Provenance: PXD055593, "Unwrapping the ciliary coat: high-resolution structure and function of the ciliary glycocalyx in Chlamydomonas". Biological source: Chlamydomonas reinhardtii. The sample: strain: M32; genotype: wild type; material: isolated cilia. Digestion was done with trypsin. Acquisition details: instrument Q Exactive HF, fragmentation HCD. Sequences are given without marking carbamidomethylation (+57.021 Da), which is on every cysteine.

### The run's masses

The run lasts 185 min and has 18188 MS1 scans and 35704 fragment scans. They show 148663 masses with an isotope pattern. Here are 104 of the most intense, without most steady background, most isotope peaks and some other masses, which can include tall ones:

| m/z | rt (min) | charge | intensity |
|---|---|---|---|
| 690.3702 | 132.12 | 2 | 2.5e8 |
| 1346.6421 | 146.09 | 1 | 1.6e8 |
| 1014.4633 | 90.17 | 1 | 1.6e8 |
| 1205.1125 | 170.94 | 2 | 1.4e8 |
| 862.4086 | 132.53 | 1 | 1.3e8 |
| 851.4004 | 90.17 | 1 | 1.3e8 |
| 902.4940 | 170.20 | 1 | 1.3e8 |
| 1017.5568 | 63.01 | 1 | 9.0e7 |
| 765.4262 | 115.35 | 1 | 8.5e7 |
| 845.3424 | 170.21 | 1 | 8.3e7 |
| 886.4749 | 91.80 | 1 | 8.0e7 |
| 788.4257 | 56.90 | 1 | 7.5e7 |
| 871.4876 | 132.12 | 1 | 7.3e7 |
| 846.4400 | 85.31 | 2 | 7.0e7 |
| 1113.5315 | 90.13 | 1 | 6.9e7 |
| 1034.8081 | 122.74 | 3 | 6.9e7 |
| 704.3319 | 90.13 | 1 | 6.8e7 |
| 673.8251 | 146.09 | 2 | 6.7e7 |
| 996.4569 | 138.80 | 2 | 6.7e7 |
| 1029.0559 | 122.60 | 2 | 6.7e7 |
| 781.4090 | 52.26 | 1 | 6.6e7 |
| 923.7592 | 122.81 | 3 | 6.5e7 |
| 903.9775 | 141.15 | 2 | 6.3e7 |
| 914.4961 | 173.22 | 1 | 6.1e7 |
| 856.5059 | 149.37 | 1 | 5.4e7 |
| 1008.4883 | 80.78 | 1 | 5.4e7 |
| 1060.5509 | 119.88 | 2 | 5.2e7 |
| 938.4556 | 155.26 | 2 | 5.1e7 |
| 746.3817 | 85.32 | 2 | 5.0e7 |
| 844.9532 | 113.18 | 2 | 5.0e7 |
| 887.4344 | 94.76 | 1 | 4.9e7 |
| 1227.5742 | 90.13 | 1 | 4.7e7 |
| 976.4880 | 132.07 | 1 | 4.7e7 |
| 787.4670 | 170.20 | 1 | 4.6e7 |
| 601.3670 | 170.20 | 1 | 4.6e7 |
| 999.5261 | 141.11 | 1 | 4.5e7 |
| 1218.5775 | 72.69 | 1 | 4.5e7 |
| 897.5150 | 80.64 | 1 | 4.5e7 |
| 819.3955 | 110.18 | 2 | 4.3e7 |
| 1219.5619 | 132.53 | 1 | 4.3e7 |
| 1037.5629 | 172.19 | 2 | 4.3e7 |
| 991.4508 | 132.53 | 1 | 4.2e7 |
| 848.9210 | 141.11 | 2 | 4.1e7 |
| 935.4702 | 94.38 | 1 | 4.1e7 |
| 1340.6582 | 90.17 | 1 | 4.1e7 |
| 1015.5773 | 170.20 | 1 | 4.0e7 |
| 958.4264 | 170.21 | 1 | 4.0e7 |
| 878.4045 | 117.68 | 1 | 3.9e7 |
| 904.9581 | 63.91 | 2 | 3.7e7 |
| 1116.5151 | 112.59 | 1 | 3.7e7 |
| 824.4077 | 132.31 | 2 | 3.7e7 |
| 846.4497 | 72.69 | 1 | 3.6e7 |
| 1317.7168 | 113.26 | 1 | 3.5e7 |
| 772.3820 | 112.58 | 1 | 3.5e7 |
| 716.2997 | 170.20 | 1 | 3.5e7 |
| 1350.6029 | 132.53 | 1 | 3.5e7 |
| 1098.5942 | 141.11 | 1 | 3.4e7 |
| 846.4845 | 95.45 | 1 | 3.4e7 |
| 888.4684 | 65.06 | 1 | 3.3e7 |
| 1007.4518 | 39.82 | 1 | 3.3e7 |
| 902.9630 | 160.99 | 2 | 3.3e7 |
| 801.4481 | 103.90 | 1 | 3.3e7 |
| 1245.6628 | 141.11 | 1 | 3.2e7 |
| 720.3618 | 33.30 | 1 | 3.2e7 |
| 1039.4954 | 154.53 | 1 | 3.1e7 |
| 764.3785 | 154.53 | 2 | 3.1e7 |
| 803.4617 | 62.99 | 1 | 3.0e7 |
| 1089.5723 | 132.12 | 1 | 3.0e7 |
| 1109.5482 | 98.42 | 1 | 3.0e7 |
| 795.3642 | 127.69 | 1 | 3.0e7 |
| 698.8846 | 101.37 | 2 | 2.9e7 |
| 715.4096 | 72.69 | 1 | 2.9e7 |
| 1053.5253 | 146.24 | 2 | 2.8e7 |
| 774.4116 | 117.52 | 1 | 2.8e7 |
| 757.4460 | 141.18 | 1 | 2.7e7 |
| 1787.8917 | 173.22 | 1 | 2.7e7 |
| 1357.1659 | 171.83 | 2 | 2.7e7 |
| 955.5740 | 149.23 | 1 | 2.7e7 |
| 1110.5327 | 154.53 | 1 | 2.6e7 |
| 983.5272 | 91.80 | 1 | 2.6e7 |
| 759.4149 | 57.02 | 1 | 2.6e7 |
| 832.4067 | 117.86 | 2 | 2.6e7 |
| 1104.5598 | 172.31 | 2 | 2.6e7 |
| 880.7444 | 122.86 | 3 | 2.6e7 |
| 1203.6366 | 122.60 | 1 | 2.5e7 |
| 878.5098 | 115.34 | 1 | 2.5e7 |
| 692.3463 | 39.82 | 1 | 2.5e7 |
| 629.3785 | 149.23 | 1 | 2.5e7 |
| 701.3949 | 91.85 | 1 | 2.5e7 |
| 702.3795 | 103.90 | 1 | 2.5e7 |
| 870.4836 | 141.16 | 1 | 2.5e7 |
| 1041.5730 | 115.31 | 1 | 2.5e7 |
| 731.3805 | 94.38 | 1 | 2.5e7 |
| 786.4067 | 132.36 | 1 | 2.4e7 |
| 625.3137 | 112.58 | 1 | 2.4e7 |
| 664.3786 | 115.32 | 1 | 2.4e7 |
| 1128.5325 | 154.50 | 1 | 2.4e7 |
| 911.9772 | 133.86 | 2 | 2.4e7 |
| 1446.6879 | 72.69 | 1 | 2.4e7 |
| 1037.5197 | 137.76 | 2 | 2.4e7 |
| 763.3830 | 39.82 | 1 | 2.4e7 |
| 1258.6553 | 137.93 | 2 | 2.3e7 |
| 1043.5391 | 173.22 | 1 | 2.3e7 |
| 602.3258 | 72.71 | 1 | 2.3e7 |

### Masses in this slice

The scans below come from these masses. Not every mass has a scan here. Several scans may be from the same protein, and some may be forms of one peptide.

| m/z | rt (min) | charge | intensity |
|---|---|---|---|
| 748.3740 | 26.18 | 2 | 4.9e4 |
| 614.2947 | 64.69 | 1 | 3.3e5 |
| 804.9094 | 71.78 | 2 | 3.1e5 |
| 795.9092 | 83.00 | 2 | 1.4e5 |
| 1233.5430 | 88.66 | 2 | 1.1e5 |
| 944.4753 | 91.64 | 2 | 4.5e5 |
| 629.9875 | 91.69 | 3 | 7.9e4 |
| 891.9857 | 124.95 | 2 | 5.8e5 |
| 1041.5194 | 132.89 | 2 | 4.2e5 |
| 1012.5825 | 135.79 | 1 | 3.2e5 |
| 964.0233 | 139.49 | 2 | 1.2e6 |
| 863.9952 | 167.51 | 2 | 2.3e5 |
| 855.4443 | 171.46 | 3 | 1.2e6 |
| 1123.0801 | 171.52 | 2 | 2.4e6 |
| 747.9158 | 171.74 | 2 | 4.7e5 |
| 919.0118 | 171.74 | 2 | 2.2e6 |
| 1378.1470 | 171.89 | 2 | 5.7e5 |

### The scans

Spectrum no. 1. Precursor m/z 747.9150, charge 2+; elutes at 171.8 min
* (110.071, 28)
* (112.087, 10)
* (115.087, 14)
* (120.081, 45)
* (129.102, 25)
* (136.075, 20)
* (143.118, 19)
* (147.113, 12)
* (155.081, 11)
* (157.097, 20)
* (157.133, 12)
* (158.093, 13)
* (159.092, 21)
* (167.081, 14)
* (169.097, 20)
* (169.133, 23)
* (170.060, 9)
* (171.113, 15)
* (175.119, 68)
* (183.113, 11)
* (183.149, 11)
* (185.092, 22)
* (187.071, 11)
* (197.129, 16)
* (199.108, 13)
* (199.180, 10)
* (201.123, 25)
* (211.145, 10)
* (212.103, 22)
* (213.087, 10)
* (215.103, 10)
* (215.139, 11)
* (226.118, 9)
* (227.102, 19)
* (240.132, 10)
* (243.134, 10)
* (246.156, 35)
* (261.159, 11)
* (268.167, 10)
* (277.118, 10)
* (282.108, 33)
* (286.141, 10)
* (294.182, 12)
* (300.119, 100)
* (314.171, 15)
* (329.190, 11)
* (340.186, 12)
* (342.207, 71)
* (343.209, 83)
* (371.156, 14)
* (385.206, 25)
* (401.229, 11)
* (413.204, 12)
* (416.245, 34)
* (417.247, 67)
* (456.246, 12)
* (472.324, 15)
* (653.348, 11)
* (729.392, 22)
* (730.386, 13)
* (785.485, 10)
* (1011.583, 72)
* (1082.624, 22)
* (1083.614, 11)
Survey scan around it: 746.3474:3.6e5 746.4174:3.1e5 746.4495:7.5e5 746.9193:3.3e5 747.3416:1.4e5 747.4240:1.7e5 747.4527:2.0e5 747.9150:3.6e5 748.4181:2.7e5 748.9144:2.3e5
Assignment: PSDIAPELAELIAR 0.99
Source protein: WW domain-containing protein (CHLRE_06g278234v5, A0A2K3DP80)
Peak annotations:
m/z 175.119: y1
m/z 246.156: y2
m/z 472.324: y4
m/z 785.485: y7
m/z 1011.583: y9
m/z 1082.624: y10
m/z 185.092: b2
m/z 300.119: b3
m/z 413.204: b4
m/z 158.093: y1-NH3
m/z 167.081: b2-H2O
m/z 282.108: b3-H2O
m/z 157.097: a2
m/z 385.206: a4
m/z 314.171: internal ELA
m/z 340.186: internal PEL
m/z 653.348: internal PELAEL
m/z 112.087: immonium R-NH3

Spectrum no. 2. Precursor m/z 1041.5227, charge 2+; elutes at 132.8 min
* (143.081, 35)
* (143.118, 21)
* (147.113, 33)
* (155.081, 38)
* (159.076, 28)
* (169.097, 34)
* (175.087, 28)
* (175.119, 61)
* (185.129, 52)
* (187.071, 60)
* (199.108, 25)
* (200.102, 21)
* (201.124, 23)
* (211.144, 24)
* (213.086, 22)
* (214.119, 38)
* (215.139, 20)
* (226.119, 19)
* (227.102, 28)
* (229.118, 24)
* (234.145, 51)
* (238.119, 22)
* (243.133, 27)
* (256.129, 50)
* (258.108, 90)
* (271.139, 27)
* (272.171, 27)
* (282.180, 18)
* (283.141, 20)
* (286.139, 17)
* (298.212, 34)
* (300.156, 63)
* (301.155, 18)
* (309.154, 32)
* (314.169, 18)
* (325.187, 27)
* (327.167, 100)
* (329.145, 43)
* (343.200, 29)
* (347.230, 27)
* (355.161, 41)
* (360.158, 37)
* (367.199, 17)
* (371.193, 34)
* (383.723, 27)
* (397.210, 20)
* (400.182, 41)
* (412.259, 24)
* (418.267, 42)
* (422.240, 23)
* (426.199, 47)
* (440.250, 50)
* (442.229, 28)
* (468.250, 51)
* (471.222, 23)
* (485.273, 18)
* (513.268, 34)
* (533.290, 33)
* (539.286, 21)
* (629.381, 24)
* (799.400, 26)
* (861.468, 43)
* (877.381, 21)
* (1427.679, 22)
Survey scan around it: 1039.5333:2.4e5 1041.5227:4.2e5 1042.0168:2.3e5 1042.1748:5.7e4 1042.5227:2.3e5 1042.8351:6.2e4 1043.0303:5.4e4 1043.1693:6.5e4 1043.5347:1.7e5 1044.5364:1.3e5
Assignment: AAAGELAASGSFGMGTGLDALSK 0.99
Source protein: PF6 protein (CHLRE_10g434400v5, Q9ATK5)
Peak annotations:
m/z 147.113: y1
m/z 234.145: y2
m/z 347.230: y3
m/z 418.267: y4
m/z 533.290: y5
m/z 861.468: y9
m/z 1427.679: y15
m/z 143.081: b2
m/z 214.119: b3
m/z 271.139: b4
m/z 400.182: b5
m/z 513.268: b6
m/z 799.400: b10
m/z 485.273: a6
m/z 200.102: internal AAG
m/z 258.108: internal AGE
m/z 286.139: internal GLD
m/z 300.156: internal GEL
m/z 314.169: internal ELA
m/z 329.145: internal AAGE
m/z 343.200: internal LAAS
m/z 371.193: internal AGEL

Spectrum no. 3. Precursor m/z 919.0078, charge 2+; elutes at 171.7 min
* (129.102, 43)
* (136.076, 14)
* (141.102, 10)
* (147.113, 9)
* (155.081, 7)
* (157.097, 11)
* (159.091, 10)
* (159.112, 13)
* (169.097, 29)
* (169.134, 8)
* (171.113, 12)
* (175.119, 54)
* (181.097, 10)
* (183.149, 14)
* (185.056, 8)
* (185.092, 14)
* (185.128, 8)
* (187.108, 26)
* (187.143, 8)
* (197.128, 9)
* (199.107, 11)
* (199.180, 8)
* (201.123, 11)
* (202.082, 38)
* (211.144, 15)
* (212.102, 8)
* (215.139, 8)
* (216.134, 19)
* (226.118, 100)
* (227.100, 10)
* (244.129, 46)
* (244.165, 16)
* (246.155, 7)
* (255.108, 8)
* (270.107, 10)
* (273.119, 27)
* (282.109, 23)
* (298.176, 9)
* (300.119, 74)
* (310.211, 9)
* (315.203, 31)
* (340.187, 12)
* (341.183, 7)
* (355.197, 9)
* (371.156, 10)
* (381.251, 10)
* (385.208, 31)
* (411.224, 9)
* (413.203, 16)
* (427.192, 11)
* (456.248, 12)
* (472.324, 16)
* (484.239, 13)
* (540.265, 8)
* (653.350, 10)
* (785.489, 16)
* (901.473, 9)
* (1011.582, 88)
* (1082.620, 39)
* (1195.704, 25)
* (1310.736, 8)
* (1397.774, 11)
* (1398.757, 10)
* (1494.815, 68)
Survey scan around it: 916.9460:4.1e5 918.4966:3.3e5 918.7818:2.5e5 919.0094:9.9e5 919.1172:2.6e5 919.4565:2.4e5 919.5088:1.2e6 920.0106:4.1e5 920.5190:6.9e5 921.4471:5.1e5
Relative to scan 1, this peptide measures about 342.19 Da heavier. The two peak together, so the shorter may have broken off the longer in the ion source. The peaks in common include scan 1's y1, y2, y4, y7, y9 and y10.
Assignment: VSGVPSDIAPELAELIAR 0.99
Source protein: WW domain-containing protein (CHLRE_06g278234v5, A0A2K3DP80)
Peak annotations:
m/z 175.119: y1
m/z 246.155: y2
m/z 472.324: y4
m/z 785.489: y7
m/z 1011.582: y9
m/z 1082.620: y10
m/z 1195.704: y11
m/z 1310.736: y12
m/z 1397.774: y13
m/z 1494.815: y14
m/z 187.108: b2
m/z 244.129: b3
m/z 169.097: b2-H2O
m/z 226.118: b3-H2O
m/z 159.112: a2
m/z 216.134: a3
m/z 129.102: internal GV-CO
m/z 157.097: internal GV
m/z 169.134: internal VP-CO
m/z 185.092: internal PS
m/z 185.128: internal IA
m/z 197.128: internal VP
m/z 199.107: internal PE-CO
m/z 227.100: internal PE
m/z 282.109: internal PSD-H2O
m/z 300.119: internal PSD
m/z 340.187: internal PEL
m/z 341.183: internal SGVP
m/z 411.224: internal IAPE
m/z 413.203: internal PSDI
m/z 484.239: internal PSDIA
m/z 540.265: internal PELAE
m/z 653.350: internal PELAEL

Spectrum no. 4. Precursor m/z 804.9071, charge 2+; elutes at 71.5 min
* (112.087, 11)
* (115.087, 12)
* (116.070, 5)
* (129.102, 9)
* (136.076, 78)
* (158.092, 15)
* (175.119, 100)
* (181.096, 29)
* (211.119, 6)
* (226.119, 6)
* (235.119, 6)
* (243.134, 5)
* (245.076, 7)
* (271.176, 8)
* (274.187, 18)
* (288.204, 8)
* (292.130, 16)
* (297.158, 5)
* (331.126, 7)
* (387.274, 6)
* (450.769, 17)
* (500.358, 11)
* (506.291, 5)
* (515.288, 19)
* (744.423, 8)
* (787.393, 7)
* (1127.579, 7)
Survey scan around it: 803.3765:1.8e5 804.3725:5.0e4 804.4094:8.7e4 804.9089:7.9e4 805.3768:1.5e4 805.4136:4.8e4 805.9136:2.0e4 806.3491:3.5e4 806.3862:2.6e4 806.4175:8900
Assignment: YQTADERDEIVLR as its M+1 isotope 0.99
Source protein: IQ motif and ubiquitin-like domain-containing protein (CHLRE_12g502000v5, A0A2K3D359)
Peak annotations:
m/z 175.119: y1
m/z 288.204: y2
m/z 387.274: y3
m/z 500.358: y4
m/z 744.423: y6
m/z 450.769: y7^2
m/z 515.288: y8^2
m/z 292.130: b2
m/z 158.092: y1-NH3
m/z 271.176: y2-NH3
m/z 506.291: y8-H2O^2
m/z 1127.579: y9-NH3
m/z 243.134: internal EI
m/z 245.076: internal DE
m/z 112.087: immonium R-NH3
m/z 136.076: immonium Y

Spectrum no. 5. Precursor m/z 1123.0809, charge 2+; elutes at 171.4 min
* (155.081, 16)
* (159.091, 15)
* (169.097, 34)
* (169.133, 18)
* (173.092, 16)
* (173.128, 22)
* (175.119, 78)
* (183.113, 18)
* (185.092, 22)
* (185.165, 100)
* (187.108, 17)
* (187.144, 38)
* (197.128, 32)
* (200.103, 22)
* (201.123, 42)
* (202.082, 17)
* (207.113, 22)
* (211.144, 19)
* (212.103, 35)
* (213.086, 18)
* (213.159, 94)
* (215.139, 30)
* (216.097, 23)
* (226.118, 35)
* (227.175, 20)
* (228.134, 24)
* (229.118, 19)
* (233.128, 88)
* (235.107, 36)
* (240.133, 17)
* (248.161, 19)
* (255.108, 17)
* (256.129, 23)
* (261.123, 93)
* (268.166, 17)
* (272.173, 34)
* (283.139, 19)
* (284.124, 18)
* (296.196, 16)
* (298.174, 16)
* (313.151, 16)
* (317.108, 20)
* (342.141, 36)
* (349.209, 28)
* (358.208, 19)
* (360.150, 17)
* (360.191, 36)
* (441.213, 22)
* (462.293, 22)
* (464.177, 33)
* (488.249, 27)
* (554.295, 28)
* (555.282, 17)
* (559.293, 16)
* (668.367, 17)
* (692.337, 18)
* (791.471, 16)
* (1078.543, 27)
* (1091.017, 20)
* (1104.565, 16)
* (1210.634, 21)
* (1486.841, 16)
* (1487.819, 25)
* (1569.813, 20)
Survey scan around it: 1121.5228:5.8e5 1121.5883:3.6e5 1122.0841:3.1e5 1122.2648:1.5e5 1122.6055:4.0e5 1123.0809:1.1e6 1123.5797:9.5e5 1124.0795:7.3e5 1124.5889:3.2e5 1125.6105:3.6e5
Assignment: VIFSNDPYVNSAFESLLTTK 0.90
Source protein: WW domain-containing protein (CHLRE_06g278234v5, A0A2K3DP80)
Peak annotations:
m/z 248.161: y2
m/z 349.209: y3
m/z 462.293: y4
m/z 1210.634: y11
m/z 1569.813: y14
m/z 213.159: b2
m/z 185.165: a2

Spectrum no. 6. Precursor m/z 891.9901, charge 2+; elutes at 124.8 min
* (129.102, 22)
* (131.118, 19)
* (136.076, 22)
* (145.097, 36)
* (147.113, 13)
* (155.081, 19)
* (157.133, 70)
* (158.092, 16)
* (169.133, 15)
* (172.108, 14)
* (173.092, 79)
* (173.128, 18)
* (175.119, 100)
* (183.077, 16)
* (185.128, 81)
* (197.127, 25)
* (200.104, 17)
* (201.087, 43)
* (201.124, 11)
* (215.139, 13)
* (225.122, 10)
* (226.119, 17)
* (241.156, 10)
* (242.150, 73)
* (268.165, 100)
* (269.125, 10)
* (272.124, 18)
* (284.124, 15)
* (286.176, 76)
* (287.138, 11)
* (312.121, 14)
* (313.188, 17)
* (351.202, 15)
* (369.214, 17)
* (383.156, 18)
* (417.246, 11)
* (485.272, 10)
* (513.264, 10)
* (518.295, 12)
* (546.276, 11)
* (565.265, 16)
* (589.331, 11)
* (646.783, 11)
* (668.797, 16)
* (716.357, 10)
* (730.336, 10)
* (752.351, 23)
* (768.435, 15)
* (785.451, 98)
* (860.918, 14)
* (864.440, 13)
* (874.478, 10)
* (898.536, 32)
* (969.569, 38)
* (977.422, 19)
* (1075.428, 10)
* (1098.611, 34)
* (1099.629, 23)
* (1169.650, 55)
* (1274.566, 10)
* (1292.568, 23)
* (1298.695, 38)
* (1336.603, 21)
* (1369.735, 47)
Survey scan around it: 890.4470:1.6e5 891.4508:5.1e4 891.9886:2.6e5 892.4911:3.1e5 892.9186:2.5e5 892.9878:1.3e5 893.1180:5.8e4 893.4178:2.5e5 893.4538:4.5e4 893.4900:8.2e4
Assignment: TALQAEAEALPVATIER 0.99
Source protein: PF6 protein (CHLRE_10g434400v5, Q9ATK5)
Peak annotations:
m/z 175.119: y1
m/z 417.246: y3
m/z 518.295: y4
m/z 589.331: y5
m/z 785.451: y7
m/z 898.536: y8
m/z 969.569: y9
m/z 1098.611: y10
m/z 1169.650: y11
m/z 1298.695: y12
m/z 1369.735: y13
m/z 173.092: b2
m/z 286.176: b3
m/z 485.272: b5
m/z 158.092: y1-NH3
m/z 287.138: y2-NH3
m/z 155.081: b2-H2O
m/z 268.165: b3-H2O
m/z 145.097: a2
m/z 157.133: internal AL-CO
m/z 169.133: internal PV-CO
m/z 172.108: internal QA-CO
m/z 183.077: internal AE-H2O
m/z 185.128: internal AL
m/z 197.127: internal PV
m/z 200.104: internal QA
m/z 201.087: internal AE
m/z 215.139: internal TI
m/z 242.150: internal LQ
m/z 272.124: internal AEA
m/z 313.188: internal ALQ
m/z 369.214: internal PVAT

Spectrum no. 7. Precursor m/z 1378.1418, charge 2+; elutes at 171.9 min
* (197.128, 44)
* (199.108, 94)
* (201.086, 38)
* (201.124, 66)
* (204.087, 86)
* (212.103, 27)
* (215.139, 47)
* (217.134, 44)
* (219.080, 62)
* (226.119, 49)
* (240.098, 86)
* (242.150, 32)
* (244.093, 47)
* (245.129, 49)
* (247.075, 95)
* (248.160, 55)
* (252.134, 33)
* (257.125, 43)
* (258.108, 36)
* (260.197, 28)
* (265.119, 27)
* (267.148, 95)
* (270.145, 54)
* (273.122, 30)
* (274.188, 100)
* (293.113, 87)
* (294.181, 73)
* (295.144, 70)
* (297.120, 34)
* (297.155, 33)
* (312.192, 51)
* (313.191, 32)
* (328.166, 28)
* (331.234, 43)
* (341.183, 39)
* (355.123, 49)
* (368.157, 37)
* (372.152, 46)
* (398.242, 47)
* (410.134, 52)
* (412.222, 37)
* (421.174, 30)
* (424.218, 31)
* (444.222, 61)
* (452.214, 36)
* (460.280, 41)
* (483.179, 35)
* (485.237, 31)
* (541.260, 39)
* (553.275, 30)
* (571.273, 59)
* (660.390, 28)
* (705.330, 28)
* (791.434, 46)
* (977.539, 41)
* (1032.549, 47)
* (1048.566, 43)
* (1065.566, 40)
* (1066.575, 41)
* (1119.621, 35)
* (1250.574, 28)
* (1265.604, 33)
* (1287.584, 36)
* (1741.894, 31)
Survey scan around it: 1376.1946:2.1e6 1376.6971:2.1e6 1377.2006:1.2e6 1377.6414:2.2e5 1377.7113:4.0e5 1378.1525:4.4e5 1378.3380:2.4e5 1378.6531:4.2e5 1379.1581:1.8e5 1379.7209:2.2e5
Assignment: DMYEQQGADIDQ(deam)QLAASVMSIEALK 0.20; or DMYEQQ(deam)GADIDQQLAASVMSIEALK 0.20; or DMYEQ(deam)QGADIDQQLAASVMSIEALK 0.20; or DMYEQQGADIDQQLAASVMSIEALK as its M+1 isotope 0.15; or something unlisted 0.25
The 1 Da shift has two readings: isotope or deamidation.
Source protein: WW domain-containing protein (CHLRE_06g278234v5, A0A2K3DP80), if the peptide is right
Peak annotations for the leading candidate:
m/z 260.197: y2
m/z 331.234: y3
m/z 460.280: y4
m/z 660.390: y6
m/z 791.434: y7
m/z 977.539: y9
m/z 1048.566: y10
m/z 1119.621: y11
m/z 247.075: b2
m/z 410.134: b3
m/z 219.080: a2

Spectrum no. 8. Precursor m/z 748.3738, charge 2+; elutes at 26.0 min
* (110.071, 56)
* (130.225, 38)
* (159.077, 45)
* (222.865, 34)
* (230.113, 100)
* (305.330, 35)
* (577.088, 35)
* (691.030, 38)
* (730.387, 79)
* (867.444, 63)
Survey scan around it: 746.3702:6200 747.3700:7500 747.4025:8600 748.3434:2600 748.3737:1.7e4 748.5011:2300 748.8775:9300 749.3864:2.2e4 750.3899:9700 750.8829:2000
Assignment: TGAVYHHGATQTPR 0.90
Source protein: IQ motif and ubiquitin-like domain-containing protein (CHLRE_12g502000v5, A0A2K3D359)
Peak annotations:
m/z 730.387: y7
m/z 867.444: y8
m/z 159.077: b2
m/z 230.113: b3
m/z 110.071: immonium H

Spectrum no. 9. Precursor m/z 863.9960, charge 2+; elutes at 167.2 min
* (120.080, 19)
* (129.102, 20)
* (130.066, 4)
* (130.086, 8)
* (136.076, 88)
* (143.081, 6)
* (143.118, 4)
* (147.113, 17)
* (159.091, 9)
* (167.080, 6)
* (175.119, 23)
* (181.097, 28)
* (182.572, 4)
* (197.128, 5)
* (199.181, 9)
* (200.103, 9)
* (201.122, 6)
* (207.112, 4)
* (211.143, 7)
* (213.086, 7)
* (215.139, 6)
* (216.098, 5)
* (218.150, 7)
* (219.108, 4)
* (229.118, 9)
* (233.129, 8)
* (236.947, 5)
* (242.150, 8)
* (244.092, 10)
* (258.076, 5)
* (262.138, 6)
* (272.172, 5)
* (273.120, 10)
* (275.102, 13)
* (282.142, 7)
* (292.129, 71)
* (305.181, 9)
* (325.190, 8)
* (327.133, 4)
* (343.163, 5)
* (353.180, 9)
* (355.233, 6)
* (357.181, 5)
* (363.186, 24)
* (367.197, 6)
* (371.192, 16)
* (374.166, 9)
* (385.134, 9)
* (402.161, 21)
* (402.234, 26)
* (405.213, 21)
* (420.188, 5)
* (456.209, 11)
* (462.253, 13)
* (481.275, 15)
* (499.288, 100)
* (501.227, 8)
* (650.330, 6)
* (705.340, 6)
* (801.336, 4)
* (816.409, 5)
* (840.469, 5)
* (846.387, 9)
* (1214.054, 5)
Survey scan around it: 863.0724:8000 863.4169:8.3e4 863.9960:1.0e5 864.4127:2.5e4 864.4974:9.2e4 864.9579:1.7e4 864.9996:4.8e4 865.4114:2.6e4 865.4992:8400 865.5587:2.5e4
Assignment: YQLLQAAVDLLPPSAK 0.99
Source protein: PF6 protein (CHLRE_10g434400v5, Q9ATK5)
Peak annotations:
m/z 147.113: y1
m/z 218.150: y2
m/z 305.181: y3
m/z 402.234: y4
m/z 499.288: y5
m/z 292.129: b2
m/z 405.213: b3
m/z 129.102: y1-H2O
m/z 130.086: y1-NH3
m/z 201.122: y2-NH3
m/z 481.275: y5-H2O
m/z 275.102: b2-NH3
m/z 143.081: internal AA
m/z 200.103: internal QA
m/z 211.143: internal LP
m/z 229.118: internal DL
m/z 242.150: internal QL
m/z 282.142: internal PPS
m/z 353.180: internal PPSA
m/z 355.233: internal QLL
m/z 136.076: immonium Y

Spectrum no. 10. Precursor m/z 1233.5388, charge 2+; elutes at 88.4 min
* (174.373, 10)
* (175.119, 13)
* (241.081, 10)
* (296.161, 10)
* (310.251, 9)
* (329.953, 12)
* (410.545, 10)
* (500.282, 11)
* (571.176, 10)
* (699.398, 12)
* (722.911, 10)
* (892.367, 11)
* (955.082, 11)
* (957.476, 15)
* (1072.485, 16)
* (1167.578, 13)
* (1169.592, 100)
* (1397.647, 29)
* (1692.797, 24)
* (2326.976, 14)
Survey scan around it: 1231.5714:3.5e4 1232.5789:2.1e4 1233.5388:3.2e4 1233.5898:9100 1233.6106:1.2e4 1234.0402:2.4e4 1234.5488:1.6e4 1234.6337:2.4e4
Assignment: AEEGEEEPPTPLDDEEGAAPVER 0.90
Source protein: PF6 protein (CHLRE_10g434400v5, Q9ATK5)
Peak annotations:
m/z 175.119: y1
m/z 500.282: y4
m/z 957.476: y9
m/z 1072.485: y10
m/z 1397.647: y13
m/z 1692.797: y16
m/z 296.161: internal PPT

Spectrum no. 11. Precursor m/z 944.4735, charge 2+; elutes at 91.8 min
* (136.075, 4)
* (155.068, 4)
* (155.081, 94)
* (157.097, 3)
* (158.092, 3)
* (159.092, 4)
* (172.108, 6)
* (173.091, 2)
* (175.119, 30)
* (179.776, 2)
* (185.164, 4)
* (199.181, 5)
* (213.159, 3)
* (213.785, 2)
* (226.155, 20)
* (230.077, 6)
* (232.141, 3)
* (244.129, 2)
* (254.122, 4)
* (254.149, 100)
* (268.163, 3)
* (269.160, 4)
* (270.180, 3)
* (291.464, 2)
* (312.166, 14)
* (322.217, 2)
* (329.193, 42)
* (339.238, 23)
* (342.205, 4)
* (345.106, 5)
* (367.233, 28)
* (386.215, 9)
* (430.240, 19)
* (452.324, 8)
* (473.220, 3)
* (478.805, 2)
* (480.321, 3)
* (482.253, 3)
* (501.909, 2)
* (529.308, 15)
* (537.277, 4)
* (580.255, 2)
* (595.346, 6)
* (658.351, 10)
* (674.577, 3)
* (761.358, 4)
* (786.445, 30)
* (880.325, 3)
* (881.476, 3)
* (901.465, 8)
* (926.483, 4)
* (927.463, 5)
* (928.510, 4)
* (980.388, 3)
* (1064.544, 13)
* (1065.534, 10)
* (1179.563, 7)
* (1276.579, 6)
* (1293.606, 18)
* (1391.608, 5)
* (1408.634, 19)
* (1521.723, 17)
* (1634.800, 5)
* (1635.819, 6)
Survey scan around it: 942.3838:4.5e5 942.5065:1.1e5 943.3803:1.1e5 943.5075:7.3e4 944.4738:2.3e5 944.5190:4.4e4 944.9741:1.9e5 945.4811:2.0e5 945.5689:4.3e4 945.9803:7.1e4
Assignment: PGVLLDNDYDKEVTPGR 0.99
Source protein: IQ motif and ubiquitin-like domain-containing protein (CHLRE_12g502000v5, A0A2K3D359)
Peak annotations:
m/z 175.119: y1
m/z 232.141: y2
m/z 329.193: y3
m/z 430.240: y4
m/z 529.308: y5
m/z 658.351: y6
m/z 786.445: y7
m/z 901.465: y8
m/z 1064.544: y9
m/z 1179.563: y10
m/z 1293.606: y11
m/z 1408.634: y12
m/z 1521.723: y13
m/z 761.358: y13^2
m/z 1634.800: y14
m/z 155.081: b2
m/z 254.149: b3
m/z 367.233: b4
m/z 480.321: b5
m/z 595.346: b6
m/z 158.092: y1-NH3
m/z 312.166: y3-NH3
m/z 1276.579: y11-NH3
m/z 1391.608: y12-NH3
m/z 226.155: a3
m/z 339.238: a4
m/z 452.324: a5
m/z 157.097: internal GV
m/z 185.164: internal VL-CO
m/z 213.159: internal VL
m/z 230.077: internal DN
m/z 244.129: internal DK
m/z 270.180: internal GVL
m/z 342.205: internal LLD
m/z 345.106: internal DND
m/z 136.075: immonium Y

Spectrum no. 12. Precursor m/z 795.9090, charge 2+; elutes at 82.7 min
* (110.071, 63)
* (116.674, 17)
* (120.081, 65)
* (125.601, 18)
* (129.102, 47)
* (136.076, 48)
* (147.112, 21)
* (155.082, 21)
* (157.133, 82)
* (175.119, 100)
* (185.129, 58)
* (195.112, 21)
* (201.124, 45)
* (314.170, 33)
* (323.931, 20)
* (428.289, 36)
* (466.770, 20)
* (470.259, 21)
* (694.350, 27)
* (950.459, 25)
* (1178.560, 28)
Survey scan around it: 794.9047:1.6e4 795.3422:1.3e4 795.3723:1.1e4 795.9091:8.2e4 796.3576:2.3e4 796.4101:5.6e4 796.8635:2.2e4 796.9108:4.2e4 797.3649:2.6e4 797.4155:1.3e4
Assignment: AIEVEVAQGPGMPHR 0.90
Source protein: IQ motif and ubiquitin-like domain-containing protein (CHLRE_12g502000v5, A0A2K3D359)
Peak annotations:
m/z 175.119: y1
m/z 694.350: y6
m/z 950.459: y9
m/z 1178.560: y11
m/z 185.129: b2
m/z 314.170: b3
m/z 157.133: a2
m/z 155.082: internal GP
m/z 110.071: immonium H

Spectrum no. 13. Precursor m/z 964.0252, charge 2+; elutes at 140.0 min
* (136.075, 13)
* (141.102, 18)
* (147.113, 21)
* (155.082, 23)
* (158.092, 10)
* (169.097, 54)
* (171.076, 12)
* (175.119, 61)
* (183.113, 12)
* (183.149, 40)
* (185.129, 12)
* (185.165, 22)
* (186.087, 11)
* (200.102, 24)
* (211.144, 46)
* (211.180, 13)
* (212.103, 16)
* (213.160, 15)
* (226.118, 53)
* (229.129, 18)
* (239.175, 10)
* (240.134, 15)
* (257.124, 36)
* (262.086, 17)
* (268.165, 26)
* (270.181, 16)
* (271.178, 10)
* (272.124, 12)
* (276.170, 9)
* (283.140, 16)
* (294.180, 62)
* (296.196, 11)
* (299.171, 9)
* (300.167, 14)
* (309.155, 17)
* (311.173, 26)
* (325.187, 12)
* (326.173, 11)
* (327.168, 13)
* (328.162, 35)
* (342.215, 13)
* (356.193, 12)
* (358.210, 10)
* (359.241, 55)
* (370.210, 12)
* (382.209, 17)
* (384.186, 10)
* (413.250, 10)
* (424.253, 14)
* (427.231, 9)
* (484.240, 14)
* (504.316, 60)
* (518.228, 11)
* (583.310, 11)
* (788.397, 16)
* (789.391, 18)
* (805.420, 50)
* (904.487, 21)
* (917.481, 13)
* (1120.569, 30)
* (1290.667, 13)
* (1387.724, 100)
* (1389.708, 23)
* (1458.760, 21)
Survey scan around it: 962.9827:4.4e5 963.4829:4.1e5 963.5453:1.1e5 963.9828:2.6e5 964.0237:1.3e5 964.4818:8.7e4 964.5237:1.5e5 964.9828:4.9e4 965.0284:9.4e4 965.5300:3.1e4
Assignment: LVGAGAAPAVSEVPFSDALR 0.99
Source protein: WW domain-containing protein (CHLRE_06g278234v5, A0A2K3DP80)
Peak annotations:
m/z 175.119: y1
m/z 359.241: y3
m/z 805.420: y7
m/z 904.487: y8
m/z 1120.569: y10
m/z 1290.667: y12
m/z 1387.724: y13
m/z 1458.760: y14
m/z 213.160: b2
m/z 270.181: b3
m/z 158.092: y1-NH3
m/z 271.178: y2-NH3
m/z 342.215: y3-NH3
m/z 788.397: y7-NH3
m/z 185.165: a2
m/z 186.087: internal GAG
m/z 200.102: internal AGA
m/z 240.134: internal AAP
m/z 257.124: internal GAGA
m/z 268.165: internal PAV
m/z 311.173: internal AAPA
m/z 326.173: internal EVP
m/z 484.240: internal PAVSE
m/z 518.228: internal PFSDA
m/z 583.310: internal PAVSEV

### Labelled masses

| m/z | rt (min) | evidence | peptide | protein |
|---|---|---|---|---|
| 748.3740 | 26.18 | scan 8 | TGAVYHHGATQTPR | IQ motif and ubiquitin-like domain-containing protein (A0A2K3D359) |
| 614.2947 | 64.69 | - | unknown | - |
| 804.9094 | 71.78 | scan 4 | YQTADERDEIVLR as its M+1 isotope | IQ motif and ubiquitin-like domain-containing protein (A0A2K3D359) |
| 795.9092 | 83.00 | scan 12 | AIEVEVAQGPGMPHR | IQ motif and ubiquitin-like domain-containing protein (A0A2K3D359) |
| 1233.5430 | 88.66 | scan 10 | AEEGEEEPPTPLDDEEGAAPVER | PF6 protein (Q9ATK5) |
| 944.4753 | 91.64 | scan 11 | PGVLLDNDYDKEVTPGR | IQ motif and ubiquitin-like domain-containing protein (A0A2K3D359) |
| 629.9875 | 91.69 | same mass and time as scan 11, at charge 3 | PGVLLDNDYDKEVTPGR | IQ motif and ubiquitin-like domain-containing protein (A0A2K3D359) |
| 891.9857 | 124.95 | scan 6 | TALQAEAEALPVATIER | PF6 protein (Q9ATK5) |
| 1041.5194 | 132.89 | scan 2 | AAAGELAASGSFGMGTGLDALSK | PF6 protein (Q9ATK5) |
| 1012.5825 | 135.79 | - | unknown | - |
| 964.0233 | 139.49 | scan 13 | LVGAGAAPAVSEVPFSDALR | WW domain-containing protein (A0A2K3DP80) |
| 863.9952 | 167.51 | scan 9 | YQLLQAAVDLLPPSAK | PF6 protein (Q9ATK5) |
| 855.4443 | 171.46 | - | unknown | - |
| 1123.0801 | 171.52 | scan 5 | VIFSNDPYVNSAFESLLTTK | WW domain-containing protein (A0A2K3DP80) |
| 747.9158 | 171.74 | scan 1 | PSDIAPELAELIAR | WW domain-containing protein (A0A2K3DP80) |
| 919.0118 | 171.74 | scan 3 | VSGVPSDIAPELAELIAR | WW domain-containing protein (A0A2K3DP80) |
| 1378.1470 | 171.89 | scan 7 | DMYEQQGADIDQ(deam)QLAASVMSIEALK (only a guess) | WW domain-containing protein (A0A2K3DP80), if the peptide is right |

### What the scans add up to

- Scans 1, 3, 5 and 13: 4 peptides of WW domain-containing protein (CHLRE_06g278234v5, A0A2K3DP80). These scans cover residues 91-128 and 152-171 of its 1079 residues. Scan 7 may belong here too.
- Scans 2, 6, 9 and 10: 4 peptides of PF6 protein (CHLRE_10g434400v5, Q9ATK5). These scans cover residues 188-210, 704-726 and 731-763 of its 2301 residues.
- Scans 4, 8, 11 and 12: 4 peptides of IQ motif and ubiquitin-like domain-containing protein (CHLRE_12g502000v5, A0A2K3D359). These scans cover residues 286-300, 325-338 and 376-405 of its 682 residues.